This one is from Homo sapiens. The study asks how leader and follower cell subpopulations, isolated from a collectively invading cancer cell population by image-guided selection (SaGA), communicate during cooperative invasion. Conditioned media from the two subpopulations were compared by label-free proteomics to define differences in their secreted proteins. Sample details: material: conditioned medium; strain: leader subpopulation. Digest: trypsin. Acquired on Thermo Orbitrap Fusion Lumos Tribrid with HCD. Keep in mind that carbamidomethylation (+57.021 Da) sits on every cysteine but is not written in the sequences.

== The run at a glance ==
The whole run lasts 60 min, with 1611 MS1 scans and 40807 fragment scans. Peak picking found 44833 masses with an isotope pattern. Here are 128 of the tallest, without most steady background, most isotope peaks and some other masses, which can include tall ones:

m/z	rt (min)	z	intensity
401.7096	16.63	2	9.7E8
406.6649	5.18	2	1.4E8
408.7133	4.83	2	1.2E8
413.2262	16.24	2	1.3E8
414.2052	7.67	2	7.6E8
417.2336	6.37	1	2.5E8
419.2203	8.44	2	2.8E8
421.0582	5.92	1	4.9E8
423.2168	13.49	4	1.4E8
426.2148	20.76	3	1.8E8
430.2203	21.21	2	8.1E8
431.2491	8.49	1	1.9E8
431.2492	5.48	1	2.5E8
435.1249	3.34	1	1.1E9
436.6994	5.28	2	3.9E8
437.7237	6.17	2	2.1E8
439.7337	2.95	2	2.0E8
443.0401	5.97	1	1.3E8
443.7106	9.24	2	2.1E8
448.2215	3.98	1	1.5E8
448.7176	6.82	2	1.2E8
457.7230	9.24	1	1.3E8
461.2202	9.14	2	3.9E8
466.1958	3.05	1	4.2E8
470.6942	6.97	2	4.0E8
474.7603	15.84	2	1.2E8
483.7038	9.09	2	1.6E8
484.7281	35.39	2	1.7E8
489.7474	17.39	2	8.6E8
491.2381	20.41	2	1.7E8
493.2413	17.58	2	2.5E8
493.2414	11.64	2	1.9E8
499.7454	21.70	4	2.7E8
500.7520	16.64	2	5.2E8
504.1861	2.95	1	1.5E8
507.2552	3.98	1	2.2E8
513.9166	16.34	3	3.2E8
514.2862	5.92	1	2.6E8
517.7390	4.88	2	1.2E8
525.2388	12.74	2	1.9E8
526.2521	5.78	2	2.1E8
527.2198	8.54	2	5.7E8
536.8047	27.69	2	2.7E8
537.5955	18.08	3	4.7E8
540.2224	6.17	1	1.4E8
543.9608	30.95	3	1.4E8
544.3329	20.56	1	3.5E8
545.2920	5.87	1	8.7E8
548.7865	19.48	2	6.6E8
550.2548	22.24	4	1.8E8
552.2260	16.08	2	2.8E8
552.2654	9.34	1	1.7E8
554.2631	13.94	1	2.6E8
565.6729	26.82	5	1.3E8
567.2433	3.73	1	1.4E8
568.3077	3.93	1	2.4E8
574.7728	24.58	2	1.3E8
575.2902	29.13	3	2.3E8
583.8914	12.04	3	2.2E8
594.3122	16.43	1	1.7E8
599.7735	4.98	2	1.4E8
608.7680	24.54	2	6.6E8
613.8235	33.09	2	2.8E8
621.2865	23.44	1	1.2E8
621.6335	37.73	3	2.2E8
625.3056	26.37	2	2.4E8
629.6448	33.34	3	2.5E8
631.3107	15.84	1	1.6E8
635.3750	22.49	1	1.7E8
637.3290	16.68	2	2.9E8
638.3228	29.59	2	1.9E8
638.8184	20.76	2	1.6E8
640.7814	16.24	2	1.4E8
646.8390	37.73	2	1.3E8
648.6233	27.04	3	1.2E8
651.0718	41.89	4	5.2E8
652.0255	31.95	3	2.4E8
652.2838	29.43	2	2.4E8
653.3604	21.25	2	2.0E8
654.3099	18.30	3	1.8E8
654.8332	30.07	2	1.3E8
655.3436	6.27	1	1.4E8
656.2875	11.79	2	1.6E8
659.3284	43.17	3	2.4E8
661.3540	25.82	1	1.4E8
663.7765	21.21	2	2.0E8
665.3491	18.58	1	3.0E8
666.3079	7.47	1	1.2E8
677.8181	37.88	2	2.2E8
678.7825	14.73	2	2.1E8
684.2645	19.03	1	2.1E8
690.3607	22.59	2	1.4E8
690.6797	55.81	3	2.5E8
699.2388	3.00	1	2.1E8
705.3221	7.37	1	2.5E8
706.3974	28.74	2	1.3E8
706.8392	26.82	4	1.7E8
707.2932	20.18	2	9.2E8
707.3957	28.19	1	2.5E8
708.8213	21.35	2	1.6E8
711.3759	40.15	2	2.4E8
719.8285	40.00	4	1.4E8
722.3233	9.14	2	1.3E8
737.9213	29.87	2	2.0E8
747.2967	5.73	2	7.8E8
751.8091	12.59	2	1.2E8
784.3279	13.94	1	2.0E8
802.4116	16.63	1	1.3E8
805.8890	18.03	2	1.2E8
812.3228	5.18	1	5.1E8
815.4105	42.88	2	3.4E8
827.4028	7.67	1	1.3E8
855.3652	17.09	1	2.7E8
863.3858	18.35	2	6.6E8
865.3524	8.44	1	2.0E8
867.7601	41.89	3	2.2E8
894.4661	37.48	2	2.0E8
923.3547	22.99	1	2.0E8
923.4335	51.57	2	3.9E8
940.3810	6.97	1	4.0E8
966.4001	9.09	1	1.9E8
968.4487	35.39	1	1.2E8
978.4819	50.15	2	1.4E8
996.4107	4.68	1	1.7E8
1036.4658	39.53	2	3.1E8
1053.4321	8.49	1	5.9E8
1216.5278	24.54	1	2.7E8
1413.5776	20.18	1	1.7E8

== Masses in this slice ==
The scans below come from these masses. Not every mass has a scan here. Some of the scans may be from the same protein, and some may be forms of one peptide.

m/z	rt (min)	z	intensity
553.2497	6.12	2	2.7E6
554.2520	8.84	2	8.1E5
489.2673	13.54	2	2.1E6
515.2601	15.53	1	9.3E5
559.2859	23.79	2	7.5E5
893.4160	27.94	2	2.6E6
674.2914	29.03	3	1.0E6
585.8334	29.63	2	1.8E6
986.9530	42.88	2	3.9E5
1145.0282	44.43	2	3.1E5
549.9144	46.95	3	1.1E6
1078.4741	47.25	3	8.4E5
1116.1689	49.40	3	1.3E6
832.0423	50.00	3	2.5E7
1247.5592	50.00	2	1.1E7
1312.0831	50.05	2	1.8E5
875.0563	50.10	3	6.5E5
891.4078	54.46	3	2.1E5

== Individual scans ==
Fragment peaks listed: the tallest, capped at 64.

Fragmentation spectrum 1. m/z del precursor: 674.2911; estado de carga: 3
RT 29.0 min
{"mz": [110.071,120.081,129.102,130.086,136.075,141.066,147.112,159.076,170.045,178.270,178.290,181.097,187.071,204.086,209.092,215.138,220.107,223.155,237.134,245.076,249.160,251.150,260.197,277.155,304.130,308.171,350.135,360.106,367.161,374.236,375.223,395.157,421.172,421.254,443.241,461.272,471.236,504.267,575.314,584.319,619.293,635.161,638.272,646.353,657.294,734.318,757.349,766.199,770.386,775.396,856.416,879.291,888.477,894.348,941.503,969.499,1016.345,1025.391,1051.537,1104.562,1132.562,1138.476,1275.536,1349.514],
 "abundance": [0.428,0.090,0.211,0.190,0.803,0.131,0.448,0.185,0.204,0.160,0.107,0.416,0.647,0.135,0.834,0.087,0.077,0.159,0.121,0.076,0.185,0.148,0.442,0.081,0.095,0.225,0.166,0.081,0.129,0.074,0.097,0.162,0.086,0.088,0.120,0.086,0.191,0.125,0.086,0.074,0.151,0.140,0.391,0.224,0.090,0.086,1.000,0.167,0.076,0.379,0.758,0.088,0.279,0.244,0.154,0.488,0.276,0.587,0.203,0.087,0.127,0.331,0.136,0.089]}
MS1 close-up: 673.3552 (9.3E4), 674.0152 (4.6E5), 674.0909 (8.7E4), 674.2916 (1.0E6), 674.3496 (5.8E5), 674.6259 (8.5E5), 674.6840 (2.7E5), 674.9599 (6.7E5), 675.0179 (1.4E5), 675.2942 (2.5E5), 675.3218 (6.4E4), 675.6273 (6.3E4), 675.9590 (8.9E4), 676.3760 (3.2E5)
Suggested sequence: EPGEYAVHIMCDDEDIK, 99%
Source protein: Filamin-B (FLNB, O75369)
Fragment assignments: 110.071 [imm(H)], 129.102 [y1-18], 130.086 [y1-17], 136.075 [imm(Y)], 147.112 [y1], 209.092 [b2-18], 260.197 [y2], 308.171 [int(AVH)], 350.135 [int(GEY)], 360.106 [int(DDE)], 375.223 [y3], 395.157 [b4-18], 421.172 [int(GEYA)], 421.254 [int(AVHI)], 471.236 [int(YAVH)], 504.267 [y4], 619.293 [y5], 638.272 [y10^2+], 734.318 [y6], 894.348 [y7], 1025.391 [y8], 1138.476 [y9], 1275.536 [y10]

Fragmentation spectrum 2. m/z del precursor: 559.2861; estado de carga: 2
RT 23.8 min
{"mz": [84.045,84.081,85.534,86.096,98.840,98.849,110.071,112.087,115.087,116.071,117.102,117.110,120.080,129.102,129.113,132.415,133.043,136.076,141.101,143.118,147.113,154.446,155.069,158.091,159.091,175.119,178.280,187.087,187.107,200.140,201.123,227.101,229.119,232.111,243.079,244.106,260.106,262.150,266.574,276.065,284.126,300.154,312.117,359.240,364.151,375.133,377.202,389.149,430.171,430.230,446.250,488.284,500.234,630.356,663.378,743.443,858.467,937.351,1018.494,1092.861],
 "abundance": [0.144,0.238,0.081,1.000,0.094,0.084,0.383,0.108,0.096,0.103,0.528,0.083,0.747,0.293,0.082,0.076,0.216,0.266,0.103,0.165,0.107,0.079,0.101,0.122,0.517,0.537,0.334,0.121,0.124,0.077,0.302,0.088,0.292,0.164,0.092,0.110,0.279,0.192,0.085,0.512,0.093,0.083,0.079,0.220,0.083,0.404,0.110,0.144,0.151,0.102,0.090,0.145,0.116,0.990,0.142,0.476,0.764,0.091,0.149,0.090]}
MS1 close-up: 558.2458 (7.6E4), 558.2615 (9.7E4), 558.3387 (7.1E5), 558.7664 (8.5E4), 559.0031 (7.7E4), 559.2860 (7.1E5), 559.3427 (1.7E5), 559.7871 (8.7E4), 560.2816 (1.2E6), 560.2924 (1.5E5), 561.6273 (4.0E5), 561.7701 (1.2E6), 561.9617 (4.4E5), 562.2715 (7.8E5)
Suggested sequence: VCDIAAELAR, 99%
Source protein: Importin-5 (IPO5, O00410)
Fragment assignments: 84.045 [imm(E-18)], 86.096 [imm(L/I)], 112.087 [imm(R-17)], 129.113 [imm(R)], 133.043 [imm(C(cam))], 158.091 [y1-17], 175.119 [y1], 232.111 [a2], 260.106 [b2], 300.154 [int(DIA)], 359.240 [y3], 375.133 [b3], 389.149 [int(CDI)], 488.284 [y4], 630.356 [y6], 743.443 [y7], 858.467 [y8], 1018.494 [y9]

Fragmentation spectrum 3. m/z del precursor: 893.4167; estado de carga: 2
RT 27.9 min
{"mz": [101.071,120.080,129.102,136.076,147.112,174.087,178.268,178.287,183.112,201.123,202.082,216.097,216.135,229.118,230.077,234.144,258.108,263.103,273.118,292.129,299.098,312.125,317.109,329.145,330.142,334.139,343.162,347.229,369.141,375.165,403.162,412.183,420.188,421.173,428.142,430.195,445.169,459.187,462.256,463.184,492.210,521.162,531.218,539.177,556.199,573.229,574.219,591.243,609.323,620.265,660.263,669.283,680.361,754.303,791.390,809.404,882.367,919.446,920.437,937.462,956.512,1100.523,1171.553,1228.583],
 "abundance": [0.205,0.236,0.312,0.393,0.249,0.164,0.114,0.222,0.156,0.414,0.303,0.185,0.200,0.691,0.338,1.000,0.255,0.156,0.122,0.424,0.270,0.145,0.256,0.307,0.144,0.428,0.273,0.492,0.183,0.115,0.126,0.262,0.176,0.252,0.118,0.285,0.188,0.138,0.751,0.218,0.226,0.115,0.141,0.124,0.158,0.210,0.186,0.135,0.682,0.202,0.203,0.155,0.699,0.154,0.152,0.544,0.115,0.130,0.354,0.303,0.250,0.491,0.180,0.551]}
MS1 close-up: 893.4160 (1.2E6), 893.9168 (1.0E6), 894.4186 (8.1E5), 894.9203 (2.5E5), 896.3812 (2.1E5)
Suggested sequence: IDNSQGAYQEAFDISK, 99%
Source protein: 14-3-3 protein theta (YWHAQ, P27348)
Fragment assignments: 101.071 [imm(Q)], 120.080 [imm(F)], 129.102 [y1-18], 136.076 [imm(Y)], 147.112 [y1], 174.087 [int(NS-28)], 201.123 [a2], 202.082 [int(NS)], 216.097 [int(SQ)], 216.135 [y2-18], 229.118 [b2], 230.077 [int(DN)], 234.144 [y2], 258.108 [int(QE)], 263.103 [int(FD)], 273.118 [int(SQG)], 292.129 [int(YQ)], 299.098 [int(DNS-18)], 317.109 [int(DNS)], 329.145 [int(QEA)], 330.142 [int(NSQ)], 334.139 [int(AFD)], 343.162 [b3], 347.229 [y3], 403.162 [int(YQE-18)], 412.183 [b4-18], 420.188 [int(QGAY)], 421.173 [int(YQE)], 430.195 [b4], 445.169 [int(DNSQ)], 462.256 [y4], 463.184 [int(EAFD)], 492.210 [int(AYQE)], 609.323 [y5], 669.283 [b7-17], 680.361 [y6], 791.390 [y7-18], 809.404 [y7], 919.446 [y8-18], 920.437 [y8-17], 937.462 [y8], 1100.523 [y9], 1171.553 [y10], 1228.583 [y11]

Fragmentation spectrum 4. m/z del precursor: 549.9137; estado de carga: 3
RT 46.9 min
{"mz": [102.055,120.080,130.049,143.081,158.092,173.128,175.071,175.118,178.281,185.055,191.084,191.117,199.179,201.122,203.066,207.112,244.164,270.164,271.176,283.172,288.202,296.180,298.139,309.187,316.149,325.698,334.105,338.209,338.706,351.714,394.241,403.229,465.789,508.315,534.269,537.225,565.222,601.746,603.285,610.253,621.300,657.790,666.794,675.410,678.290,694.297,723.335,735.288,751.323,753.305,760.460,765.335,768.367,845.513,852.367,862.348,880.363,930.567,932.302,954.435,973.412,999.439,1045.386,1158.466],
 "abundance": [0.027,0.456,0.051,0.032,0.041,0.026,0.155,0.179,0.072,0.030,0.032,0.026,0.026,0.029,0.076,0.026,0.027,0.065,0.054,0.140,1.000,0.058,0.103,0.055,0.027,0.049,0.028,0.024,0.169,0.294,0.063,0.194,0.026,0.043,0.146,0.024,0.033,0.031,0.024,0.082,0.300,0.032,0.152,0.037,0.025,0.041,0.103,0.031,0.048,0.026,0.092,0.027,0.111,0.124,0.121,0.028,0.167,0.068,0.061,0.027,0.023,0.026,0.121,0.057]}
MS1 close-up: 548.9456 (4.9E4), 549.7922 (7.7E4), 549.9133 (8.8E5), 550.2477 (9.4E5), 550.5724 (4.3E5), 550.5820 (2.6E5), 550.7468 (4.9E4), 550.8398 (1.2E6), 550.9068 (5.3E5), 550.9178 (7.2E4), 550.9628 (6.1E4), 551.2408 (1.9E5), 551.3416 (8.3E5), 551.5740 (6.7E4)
Suggested sequence: DSLLQDGEFSMDLR, carrying a sodium ion in place of a proton (+21.982 Da) at an undetermined site, 90%
Source protein: Profilin-1 (PFN1, P07737)
Fragment assignments: 102.055 [imm(E)], 120.080 [imm(F)], 158.092 [y1-17], 173.128 [int(SL-28)], 175.071 [a2], 175.118 [y1], 185.055 [b2-18], 201.122 [int(SL)], 203.066 [b2], 271.176 [y2-17], 288.202 [y2], 298.139 [b3-18], 316.149 [b3], 334.105 [int(SMD)], 403.229 [y3], 534.269 [y4], 601.746 [y10-17^2+], 603.285 [y5-18], 610.253 [y10^2+], 621.300 [y5], 657.790 [y11-18^2+], 666.794 [y11^2+], 694.297 [b6], 723.335 [y12^2+], 751.323 [b7], 768.367 [y6], 852.367 [a8], 862.348 [b8-18], 880.363 [b8], 954.435 [y8]

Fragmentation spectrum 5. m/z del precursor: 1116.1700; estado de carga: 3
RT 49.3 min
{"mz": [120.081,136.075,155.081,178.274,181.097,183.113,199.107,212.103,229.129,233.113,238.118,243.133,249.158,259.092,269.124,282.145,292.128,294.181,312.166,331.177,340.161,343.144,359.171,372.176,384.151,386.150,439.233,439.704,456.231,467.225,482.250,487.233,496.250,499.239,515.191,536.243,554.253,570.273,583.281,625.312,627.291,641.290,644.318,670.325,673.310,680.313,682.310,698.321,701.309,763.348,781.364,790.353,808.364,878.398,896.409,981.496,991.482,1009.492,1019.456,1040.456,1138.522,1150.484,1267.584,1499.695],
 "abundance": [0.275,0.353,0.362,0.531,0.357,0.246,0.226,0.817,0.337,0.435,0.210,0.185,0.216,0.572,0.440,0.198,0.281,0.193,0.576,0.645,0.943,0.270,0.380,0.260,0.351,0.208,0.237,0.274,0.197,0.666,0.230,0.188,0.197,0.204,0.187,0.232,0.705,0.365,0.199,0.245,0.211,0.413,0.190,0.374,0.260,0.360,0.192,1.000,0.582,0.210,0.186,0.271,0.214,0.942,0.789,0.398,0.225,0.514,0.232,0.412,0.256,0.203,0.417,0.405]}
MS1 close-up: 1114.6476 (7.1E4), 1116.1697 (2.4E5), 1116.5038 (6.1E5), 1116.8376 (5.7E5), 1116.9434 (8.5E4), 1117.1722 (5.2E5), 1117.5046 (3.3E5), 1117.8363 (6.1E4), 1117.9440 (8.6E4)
Suggested sequence: LYQSAGGMPGGMPGGFPGGGAPPSGGASSGPTIEEVD, 60%
Source protein: Heat shock cognate 71 kDa protein (HSPA8, P11142), if the peptide is right
Fragment assignments: 120.081 [imm(F)], 136.075 [imm(Y)], 233.113 [y2], 249.158 [a2], 790.353 [b8-18], 808.364 [b8], 1019.456 [b11], 1150.484 [b12], 1499.695 [y16]

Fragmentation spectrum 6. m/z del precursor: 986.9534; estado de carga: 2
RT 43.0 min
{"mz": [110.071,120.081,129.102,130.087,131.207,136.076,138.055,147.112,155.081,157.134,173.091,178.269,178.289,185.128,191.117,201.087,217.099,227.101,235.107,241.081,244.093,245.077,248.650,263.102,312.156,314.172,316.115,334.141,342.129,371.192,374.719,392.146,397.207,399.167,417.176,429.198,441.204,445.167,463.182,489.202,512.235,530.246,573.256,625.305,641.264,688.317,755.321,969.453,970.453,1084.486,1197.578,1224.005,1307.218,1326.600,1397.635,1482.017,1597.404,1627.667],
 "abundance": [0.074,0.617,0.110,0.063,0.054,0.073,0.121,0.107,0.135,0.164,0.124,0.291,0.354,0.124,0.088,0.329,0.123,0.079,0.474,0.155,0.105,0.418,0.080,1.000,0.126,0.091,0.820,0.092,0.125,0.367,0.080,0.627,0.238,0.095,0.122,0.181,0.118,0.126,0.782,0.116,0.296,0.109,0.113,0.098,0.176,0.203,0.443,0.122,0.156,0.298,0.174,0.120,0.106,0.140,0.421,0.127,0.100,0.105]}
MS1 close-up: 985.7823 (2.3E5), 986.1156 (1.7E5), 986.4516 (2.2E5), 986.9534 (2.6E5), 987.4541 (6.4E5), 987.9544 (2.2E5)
Suggested sequence: FDEAIAELDTLNEDSYK, 99%
Source protein: 14-3-3 protein theta (YWHAQ, P27348)
Fragment assignments: 120.081 [imm(F)], 129.102 [y1-18], 130.087 [y1-17], 136.076 [imm(Y)], 147.112 [y1], 157.134 [int(AI-28)], 173.091 [int(EA-28)], 185.128 [int(AI)], 201.087 [int(EA)], 235.107 [a2], 244.093 [int(NE)], 245.077 [int(DE)], 263.102 [b2], 314.172 [int(EAI)], 316.115 [int(DEA)], 392.146 [b3], 397.207 [y3], 429.198 [int(DEAI)], 445.167 [b4-18], 463.182 [b4], 512.235 [y4], 755.321 [y6], 969.453 [y8], 1084.486 [y9], 1197.578 [y10], 1326.600 [y11], 1397.635 [y12]

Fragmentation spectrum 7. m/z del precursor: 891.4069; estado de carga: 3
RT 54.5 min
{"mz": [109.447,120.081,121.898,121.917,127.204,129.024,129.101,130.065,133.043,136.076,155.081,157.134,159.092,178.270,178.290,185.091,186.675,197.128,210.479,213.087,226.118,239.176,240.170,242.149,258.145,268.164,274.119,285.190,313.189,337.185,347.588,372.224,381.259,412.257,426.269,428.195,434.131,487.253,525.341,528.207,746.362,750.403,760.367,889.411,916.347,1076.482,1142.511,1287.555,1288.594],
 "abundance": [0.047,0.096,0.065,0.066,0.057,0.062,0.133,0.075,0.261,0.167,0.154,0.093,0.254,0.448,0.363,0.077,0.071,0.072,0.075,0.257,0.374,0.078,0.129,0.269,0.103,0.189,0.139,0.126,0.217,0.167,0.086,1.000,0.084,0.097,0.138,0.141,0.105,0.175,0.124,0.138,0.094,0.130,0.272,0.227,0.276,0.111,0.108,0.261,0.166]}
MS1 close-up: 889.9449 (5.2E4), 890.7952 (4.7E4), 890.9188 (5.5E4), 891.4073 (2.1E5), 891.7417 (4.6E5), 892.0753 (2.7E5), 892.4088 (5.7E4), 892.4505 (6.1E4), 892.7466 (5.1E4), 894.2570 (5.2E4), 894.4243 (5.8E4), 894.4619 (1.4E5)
Suggested sequence: ALGALVDSCAPGLCPDWESWDPQK, 90%
Source protein: Filamin-B (FLNB, O75369)
Fragment assignments: 129.101 [y1-18], 133.043 [imm(C(cam))], 157.134 [a2], 159.092 [imm(W)], 226.118 [int(APG)], 242.149 [b3], 258.145 [y2-17], 268.164 [int(PGL)], 313.189 [b4], 372.224 [y3], 426.269 [b5], 428.195 [int(PGLC)], 487.253 [y4], 525.341 [b6], 528.207 [int(PDWE)], 760.367 [y6], 889.411 [y7], 1287.555 [y10]

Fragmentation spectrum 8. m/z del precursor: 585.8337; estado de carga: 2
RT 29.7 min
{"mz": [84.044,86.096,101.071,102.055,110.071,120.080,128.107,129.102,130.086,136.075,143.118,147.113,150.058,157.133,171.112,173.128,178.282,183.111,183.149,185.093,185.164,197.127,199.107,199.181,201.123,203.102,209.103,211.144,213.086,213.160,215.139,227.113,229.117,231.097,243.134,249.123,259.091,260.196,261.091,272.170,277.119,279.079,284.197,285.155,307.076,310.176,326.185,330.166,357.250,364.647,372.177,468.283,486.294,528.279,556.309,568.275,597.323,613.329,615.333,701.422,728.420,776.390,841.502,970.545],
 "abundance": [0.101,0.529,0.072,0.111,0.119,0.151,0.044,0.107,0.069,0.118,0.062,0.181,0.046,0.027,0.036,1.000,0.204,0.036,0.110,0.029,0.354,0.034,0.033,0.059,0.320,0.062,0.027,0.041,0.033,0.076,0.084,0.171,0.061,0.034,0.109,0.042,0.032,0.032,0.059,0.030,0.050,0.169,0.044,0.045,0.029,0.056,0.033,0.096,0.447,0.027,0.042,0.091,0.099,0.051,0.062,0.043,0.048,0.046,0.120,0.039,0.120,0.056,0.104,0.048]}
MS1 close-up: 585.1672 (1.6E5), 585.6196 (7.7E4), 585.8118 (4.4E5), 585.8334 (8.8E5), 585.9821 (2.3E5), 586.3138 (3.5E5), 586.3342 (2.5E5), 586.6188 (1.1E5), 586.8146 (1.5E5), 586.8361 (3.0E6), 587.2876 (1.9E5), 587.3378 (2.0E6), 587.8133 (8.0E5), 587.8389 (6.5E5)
Suggested sequence: TVELIEEPIK, 99%
Source protein: Beta-mannosidase (MANBA, O00462)
Fragment assignments: 84.044 [imm(E-18)], 86.096 [imm(L/I)], 102.055 [imm(E)], 129.102 [y1-18], 130.086 [y1-17], 147.113 [y1], 173.128 [a2], 183.111 [b2-18], 183.149 [int(PI-28)], 201.123 [b2], 211.144 [int(PI)], 215.139 [int(EL-28)], 229.117 [int(VE)], 231.097 [int(EE-28)], 243.134 [int(EL)], 259.091 [int(EE)], 260.196 [y2], 330.166 [b3], 357.250 [y3], 372.177 [int(IEE)], 468.283 [y4-18], 486.294 [y4], 597.323 [y5-18], 615.333 [y5], 728.420 [y6], 841.502 [y7], 970.545 [y8]

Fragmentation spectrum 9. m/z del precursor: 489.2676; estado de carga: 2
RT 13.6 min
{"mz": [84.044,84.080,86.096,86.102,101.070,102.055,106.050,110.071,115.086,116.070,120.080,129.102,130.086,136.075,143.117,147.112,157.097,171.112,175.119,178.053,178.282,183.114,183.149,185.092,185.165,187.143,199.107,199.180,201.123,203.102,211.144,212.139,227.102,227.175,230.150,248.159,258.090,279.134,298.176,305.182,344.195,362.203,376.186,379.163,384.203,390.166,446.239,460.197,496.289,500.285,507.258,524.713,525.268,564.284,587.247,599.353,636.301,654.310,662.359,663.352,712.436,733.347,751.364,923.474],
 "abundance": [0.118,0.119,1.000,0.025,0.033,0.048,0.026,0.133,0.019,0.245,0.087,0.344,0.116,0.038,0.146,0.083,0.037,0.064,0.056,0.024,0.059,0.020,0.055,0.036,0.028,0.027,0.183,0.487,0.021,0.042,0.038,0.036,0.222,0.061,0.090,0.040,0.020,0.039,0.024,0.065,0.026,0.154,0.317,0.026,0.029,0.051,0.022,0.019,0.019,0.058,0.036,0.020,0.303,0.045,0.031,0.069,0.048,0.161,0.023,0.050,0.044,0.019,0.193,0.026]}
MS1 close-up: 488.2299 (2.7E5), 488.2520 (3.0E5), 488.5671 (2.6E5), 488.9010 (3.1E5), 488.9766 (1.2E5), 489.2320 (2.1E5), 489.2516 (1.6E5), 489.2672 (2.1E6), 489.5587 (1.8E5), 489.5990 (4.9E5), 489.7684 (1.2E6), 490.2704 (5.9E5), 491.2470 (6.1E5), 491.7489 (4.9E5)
Suggested sequence: LLPEYGGTK, 99%
Source protein: 10 kDa heat shock protein, mitochondrial (HSPE1, P61604)
Fragment assignments: 84.044 [imm(E-18)], 84.080 [imm(K-17)], 86.096 [imm(L/I)], 102.055 [imm(E)], 129.102 [y1-18], 130.086 [y1-17], 136.075 [imm(Y)], 147.112 [y1], 183.149 [int(LP-28)], 199.107 [int(PE-28)], 199.180 [a2], 211.144 [int(LP)], 227.102 [int(PE)], 227.175 [b2], 230.150 [y2-18], 248.159 [y2], 305.182 [y3], 344.195 [y4-18], 362.203 [y4], 376.186 [y7^2+], 379.163 [int(YGGT)], 390.166 [int(PEY)], 507.258 [y5-18], 525.268 [y5], 636.301 [y6-18], 654.310 [y6], 733.347 [y7-18], 751.364 [y7]

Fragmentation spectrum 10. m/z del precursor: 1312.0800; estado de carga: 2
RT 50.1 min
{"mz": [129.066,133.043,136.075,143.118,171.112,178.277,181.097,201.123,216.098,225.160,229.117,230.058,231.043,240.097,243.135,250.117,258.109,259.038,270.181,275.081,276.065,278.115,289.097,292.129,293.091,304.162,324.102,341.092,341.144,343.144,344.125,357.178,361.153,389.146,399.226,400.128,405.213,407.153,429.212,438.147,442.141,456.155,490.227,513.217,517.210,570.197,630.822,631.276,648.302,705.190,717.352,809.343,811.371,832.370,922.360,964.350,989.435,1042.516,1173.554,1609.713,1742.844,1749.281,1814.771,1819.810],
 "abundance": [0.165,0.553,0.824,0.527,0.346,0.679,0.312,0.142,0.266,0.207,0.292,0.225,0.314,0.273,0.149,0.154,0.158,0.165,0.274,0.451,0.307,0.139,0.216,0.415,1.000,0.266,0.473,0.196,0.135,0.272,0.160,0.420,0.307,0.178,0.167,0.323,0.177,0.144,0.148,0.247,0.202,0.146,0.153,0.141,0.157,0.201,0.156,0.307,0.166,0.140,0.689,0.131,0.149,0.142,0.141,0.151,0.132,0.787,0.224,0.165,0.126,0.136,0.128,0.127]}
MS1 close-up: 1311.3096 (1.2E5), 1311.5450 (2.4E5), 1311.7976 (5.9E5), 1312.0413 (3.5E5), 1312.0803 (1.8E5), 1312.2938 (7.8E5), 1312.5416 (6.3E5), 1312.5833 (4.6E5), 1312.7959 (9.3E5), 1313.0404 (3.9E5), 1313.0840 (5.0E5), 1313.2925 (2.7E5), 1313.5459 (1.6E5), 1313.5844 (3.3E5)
Suggested sequence: TNTNVNCPIECFMPLDVQADRE, 90%
Source protein: Fibronectin (FN1, P02751)
Fragment assignments: 133.043 [imm(C(cam))], 216.098 [b2], 304.162 [y2], 490.227 [y4], 717.352 [y6], 832.370 [y7], 1042.516 [y9], 1173.554 [y10], 1609.713 [y13], 1819.810 [y15]

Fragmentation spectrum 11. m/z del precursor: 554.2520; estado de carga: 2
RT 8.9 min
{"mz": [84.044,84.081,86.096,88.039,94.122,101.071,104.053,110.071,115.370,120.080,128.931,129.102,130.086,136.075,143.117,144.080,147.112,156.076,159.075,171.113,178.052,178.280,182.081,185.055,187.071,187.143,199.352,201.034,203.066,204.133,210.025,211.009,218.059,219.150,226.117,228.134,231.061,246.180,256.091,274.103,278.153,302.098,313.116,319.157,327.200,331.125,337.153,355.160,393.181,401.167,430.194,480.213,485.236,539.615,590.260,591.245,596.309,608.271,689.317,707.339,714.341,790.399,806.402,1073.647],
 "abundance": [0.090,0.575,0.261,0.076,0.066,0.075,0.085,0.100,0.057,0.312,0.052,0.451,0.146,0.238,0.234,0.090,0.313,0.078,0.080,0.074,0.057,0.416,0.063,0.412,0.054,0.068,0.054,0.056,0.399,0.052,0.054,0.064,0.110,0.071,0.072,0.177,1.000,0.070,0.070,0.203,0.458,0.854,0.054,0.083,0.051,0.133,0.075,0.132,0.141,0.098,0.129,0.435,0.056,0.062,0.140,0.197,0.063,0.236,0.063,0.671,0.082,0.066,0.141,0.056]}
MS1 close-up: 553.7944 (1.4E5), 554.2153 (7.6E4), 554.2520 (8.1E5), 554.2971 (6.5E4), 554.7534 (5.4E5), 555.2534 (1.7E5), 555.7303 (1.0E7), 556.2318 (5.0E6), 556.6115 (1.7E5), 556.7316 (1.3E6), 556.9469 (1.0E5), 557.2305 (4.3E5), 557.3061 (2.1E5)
Suggested sequence: DDAVVQSDMK, 99%
Source protein: Heat shock cognate 71 kDa protein (HSPA8, P11142)
Fragment assignments: 84.044 [imm(Q-17)], 84.081 [imm(K-17)], 88.039 [a1], 101.071 [imm(Q)], 104.053 [imm(M)], 129.102 [y1-18], 130.086 [y1-17], 143.117 [int(AV-28)], 147.112 [y1], 159.075 [int(DA-28)], 171.113 [int(AV)], 187.071 [int(DA)], 203.066 [a2], 228.134 [int(VQ)], 231.061 [b2], 274.103 [a3], 278.153 [y2], 302.098 [b3], 313.116 [int(QSD-18)], 327.200 [int(VVQ)], 331.125 [int(QSD)], 393.181 [y3], 401.167 [b4], 430.194 [int(VQSD)], 480.213 [y4], 590.260 [y5-18], 591.245 [y5-17], 608.271 [y5], 707.339 [y6], 806.402 [y7]

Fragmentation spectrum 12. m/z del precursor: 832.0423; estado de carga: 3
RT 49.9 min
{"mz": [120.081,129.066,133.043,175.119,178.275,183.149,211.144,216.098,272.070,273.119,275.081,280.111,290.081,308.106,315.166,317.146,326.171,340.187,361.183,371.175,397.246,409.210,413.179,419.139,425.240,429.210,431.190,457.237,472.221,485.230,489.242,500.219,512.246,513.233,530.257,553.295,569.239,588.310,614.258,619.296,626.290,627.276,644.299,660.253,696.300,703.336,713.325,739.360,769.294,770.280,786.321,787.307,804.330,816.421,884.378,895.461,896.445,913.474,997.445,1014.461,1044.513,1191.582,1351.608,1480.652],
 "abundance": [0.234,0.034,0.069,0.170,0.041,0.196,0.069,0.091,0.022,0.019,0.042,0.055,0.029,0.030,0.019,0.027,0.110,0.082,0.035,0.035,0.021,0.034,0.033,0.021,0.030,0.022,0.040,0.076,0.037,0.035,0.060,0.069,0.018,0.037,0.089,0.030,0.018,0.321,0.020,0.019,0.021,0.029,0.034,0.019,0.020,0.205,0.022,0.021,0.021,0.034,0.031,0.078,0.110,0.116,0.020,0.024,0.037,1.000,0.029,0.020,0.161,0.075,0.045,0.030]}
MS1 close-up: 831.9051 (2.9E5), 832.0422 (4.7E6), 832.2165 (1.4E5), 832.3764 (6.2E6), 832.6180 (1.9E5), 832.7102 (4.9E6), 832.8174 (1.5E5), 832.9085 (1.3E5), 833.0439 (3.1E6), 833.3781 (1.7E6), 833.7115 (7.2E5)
Against scan 10, this peptide measures about 129.04 Da lighter. Recurring here: that scan's b2. Moved by the same mass: that scan's y2 to 175.119 (y1 here), y4 to 361.183 (y3 here), y6 to 588.310 (y5 here), y7 to 703.336 (y6 here), y9 to 913.474 (y8 here).
Suggested sequence: TNTNVNCPIECFMPLDVQADR, 99%
Source protein: Fibronectin (FN1, P02751)
Fragment assignments: 120.081 [imm(F)], 133.043 [imm(C(cam))], 175.119 [y1], 183.149 [int(PI-28)], 211.144 [int(PI)], 216.098 [b2], 272.070 [int(EC-18)], 273.119 [y2-17], 275.081 [int(NC)], 280.111 [int(CF-28)], 290.081 [int(EC)], 308.106 [int(CF)], 315.166 [int(TNV)], 317.146 [b3], 326.171 [int(PLD)], 340.187 [int(PIE)], 361.183 [y3], 371.175 [int(CPI)], 413.179 [b4-18], 425.240 [int(PLDV)], 429.210 [int(NTNV)], 431.190 [b4], 457.237 [y8^2+], 489.242 [y4], 500.219 [int(CPIE)], 512.246 [b5-18], 513.233 [b5-17], 530.257 [b5], 553.295 [int(PLDVQ)], 588.310 [y5], 626.290 [b6-18], 627.276 [b6-17], 644.299 [b6], 703.336 [y6], 786.321 [b7-18], 787.307 [b7-17], 804.330 [b7], 816.421 [y7], 895.461 [y8-18], 896.445 [y8-17], 913.474 [y8], 997.445 [b9-17], 1014.461 [b9], 1044.513 [y9], 1191.582 [y10], 1351.608 [y11], 1480.652 [y12]

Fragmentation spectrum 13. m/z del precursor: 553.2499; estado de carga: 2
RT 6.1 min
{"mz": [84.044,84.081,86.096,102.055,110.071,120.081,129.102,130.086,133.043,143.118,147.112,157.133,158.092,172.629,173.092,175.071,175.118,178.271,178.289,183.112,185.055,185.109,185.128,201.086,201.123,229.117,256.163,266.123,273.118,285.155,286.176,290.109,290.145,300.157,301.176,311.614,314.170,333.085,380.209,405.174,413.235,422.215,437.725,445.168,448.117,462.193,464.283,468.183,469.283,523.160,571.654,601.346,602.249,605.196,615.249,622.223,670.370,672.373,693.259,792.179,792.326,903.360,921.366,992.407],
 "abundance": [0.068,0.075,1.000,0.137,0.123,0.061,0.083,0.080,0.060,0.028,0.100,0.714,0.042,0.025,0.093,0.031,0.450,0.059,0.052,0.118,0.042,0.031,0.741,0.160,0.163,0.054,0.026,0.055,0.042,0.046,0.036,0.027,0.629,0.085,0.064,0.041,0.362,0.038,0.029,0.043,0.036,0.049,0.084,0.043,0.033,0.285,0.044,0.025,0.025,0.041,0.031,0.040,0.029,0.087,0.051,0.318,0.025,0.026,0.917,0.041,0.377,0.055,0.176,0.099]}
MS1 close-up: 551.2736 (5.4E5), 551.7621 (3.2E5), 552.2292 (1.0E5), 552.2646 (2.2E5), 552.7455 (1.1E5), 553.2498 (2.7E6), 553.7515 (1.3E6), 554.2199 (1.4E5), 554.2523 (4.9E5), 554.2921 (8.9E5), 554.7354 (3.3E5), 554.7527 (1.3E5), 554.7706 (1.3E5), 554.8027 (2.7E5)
Suggested sequence: LAEVACGDDR, 99%
Source protein: 14-3-3 protein theta (YWHAQ, P27348)
Fragment assignments: 84.044 [imm(E-18)], 86.096 [imm(L/I)], 102.055 [imm(E)], 133.043 [imm(C(cam))], 157.133 [a2], 158.092 [y1-17], 173.092 [int(AE-28)], 175.118 [y1], 185.128 [b2], 201.086 [int(AE)], 201.123 [int(EV-28)], 229.117 [int(EV)], 273.118 [y2-17], 286.176 [a3], 290.145 [y2], 300.157 [int(AEV)], 311.614 [y5^2+], 314.170 [b3], 333.085 [int(CGD)], 405.174 [y3], 413.235 [b4], 445.168 [y4-17], 462.193 [y4], 605.196 [y5-17], 622.223 [y5], 693.259 [y6], 792.326 [y7], 903.360 [y8-18], 921.366 [y8], 992.407 [y9]

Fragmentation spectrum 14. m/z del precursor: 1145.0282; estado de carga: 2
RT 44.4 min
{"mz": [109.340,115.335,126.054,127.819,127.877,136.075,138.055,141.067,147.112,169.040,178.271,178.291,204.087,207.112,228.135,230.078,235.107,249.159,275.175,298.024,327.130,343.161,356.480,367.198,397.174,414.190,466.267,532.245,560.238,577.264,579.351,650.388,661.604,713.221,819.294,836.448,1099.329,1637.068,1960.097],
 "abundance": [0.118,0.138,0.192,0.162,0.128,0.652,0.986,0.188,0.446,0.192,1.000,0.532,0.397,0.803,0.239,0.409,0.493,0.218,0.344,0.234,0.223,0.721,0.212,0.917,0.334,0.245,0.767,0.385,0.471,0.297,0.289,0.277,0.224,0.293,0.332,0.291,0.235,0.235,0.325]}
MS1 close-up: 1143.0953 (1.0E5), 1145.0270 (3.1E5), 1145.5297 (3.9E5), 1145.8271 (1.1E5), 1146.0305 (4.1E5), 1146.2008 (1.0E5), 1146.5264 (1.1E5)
Suggested sequence: AYIDNLMADGTCQDAAIVGYK, 90%
Source protein: Profilin-1 (PFN1, P07737)
Fragment assignments: 136.075 [imm(Y)], 147.112 [y1], 207.112 [a2], 235.107 [b2], 343.161 [int(IDN)], 367.198 [y3], 466.267 [y4], 560.238 [b5-17], 577.264 [b5], 579.351 [y5], 650.388 [y6], 836.448 [y8]

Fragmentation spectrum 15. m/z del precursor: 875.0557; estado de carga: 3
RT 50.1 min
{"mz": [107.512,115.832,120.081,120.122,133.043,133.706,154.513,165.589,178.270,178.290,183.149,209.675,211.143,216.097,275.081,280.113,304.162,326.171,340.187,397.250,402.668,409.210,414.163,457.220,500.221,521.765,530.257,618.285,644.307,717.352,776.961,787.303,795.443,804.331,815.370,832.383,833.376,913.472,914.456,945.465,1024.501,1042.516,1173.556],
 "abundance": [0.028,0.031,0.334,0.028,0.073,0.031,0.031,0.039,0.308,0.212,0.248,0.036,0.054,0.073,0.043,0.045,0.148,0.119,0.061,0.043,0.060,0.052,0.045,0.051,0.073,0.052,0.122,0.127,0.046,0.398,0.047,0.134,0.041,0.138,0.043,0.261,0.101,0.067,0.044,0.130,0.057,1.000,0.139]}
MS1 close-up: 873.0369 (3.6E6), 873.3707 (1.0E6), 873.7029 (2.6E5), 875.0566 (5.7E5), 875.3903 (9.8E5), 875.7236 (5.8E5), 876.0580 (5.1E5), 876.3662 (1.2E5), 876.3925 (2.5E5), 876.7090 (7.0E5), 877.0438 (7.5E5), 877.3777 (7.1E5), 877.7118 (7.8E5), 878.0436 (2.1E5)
The same neutral mass as scan 10, in a different charge state and at about the same time. The peaks in common include that scan's b2, y2, y6, y7, y9 and y10.
Suggested sequence: TNTNVNCPIECFMPLDVQADRE, 99%
Source protein: Fibronectin (FN1, P02751)
Fragment assignments: 120.081 [imm(F)], 133.043 [imm(C(cam))], 183.149 [int(PI-28)], 211.143 [int(PI)], 216.097 [b2], 275.081 [int(NC)], 304.162 [y2], 326.171 [int(PLD)], 340.187 [int(PIE)], 414.163 [b4-17], 500.221 [int(CPIE)], 521.765 [y9^2+], 530.257 [b5], 618.285 [y5], 644.307 [b6], 717.352 [y6], 787.303 [b7-17], 804.331 [b7], 832.383 [y7], 945.465 [y8], 1024.501 [y9-18], 1042.516 [y9], 1173.556 [y10]

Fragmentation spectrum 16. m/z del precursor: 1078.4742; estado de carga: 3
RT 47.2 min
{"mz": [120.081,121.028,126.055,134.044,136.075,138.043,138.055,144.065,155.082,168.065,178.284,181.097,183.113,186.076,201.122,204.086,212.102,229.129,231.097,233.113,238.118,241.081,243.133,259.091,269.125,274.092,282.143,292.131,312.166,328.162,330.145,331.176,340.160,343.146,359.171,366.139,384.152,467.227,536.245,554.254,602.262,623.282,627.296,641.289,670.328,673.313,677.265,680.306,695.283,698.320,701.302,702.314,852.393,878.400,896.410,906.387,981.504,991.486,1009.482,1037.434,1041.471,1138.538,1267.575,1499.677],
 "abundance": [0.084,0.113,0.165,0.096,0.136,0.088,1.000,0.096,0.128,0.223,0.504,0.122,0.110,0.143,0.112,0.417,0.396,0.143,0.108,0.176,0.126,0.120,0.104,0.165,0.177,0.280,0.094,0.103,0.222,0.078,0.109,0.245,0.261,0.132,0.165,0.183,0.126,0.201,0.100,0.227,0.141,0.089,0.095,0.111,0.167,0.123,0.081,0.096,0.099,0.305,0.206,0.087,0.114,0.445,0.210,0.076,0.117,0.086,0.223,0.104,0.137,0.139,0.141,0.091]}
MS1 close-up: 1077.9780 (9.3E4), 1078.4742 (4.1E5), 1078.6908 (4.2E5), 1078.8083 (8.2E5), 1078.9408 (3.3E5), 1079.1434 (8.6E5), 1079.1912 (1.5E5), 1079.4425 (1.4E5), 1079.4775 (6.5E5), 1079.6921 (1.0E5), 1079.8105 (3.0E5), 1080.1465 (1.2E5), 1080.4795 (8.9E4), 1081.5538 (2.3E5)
Suggested sequence: YQSAGGMPGGMPGGFPGGGAPPSGGASSGPTIEEVD, 60%
Source protein: Heat shock cognate 71 kDa protein (HSPA8, P11142), if the peptide is right
Fragment assignments: 120.081 [imm(F)], 134.044 [y1], 136.075 [imm(Y)], 233.113 [y2], 292.131 [b2], 677.265 [b7-18], 695.283 [b7], 906.387 [b10], 1037.434 [b11], 1499.677 [y16]

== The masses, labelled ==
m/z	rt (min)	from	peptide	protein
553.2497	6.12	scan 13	LAEVACGDDR	YWHAQ
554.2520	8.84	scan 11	DDAVVQSDMK	HSPA8
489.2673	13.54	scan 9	LLPEYGGTK	HSPE1
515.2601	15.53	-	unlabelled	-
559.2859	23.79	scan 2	VCDIAAELAR	IPO5
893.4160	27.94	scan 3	IDNSQGAYQEAFDISK	YWHAQ
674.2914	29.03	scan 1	EPGEYAVHIMCDDEDIK	FLNB
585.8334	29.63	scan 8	TVELIEEPIK	MANBA
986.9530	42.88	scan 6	FDEAIAELDTLNEDSYK	YWHAQ
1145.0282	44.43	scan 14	AYIDNLMADGTCQDAAIVGYK	PFN1
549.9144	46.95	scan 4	DSLLQDGEFSMDLR, carrying a sodium ion in place of a proton (+21.982 Da) at an undetermined site	PFN1
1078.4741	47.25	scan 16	YQSAGGMPGGMPGGFPGGGAPPSGGASSGPTIEEVD (uncertain)	HSPA8, if the peptide is right
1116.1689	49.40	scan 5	LYQSAGGMPGGMPGGFPGGGAPPSGGASSGPTIEEVD (uncertain)	HSPA8, if the peptide is right
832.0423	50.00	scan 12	TNTNVNCPIECFMPLDVQADR	FN1
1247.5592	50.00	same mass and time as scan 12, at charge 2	TNTNVNCPIECFMPLDVQADR	FN1
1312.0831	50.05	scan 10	TNTNVNCPIECFMPLDVQADRE	FN1
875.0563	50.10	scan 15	TNTNVNCPIECFMPLDVQADRE	FN1
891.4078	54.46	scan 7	ALGALVDSCAPGLCPDWESWDPQK	FLNB

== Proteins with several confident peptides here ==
- Scans 1 and 7: 2 peptides of Filamin-B (FLNB, O75369). These scans cover residues 170-193 and 612-628 of its 2602 residues.
- Scans 3, 6 and 13: 3 peptides of 14-3-3 protein theta (YWHAQ, P27348). These scans cover residues 129-138, 142-157 and 196-212 of its 245 residues.
- Scans 4 and 14: 2 peptides of Profilin-1 (PFN1, P07737). These scans cover residues 6-26 and 76-89 of its 140 residues.
- Scans 10, 12 and 15: 2 peptides of Fibronectin (FN1, P02751). These scans cover residues 2452-2473 of its 2477 residues.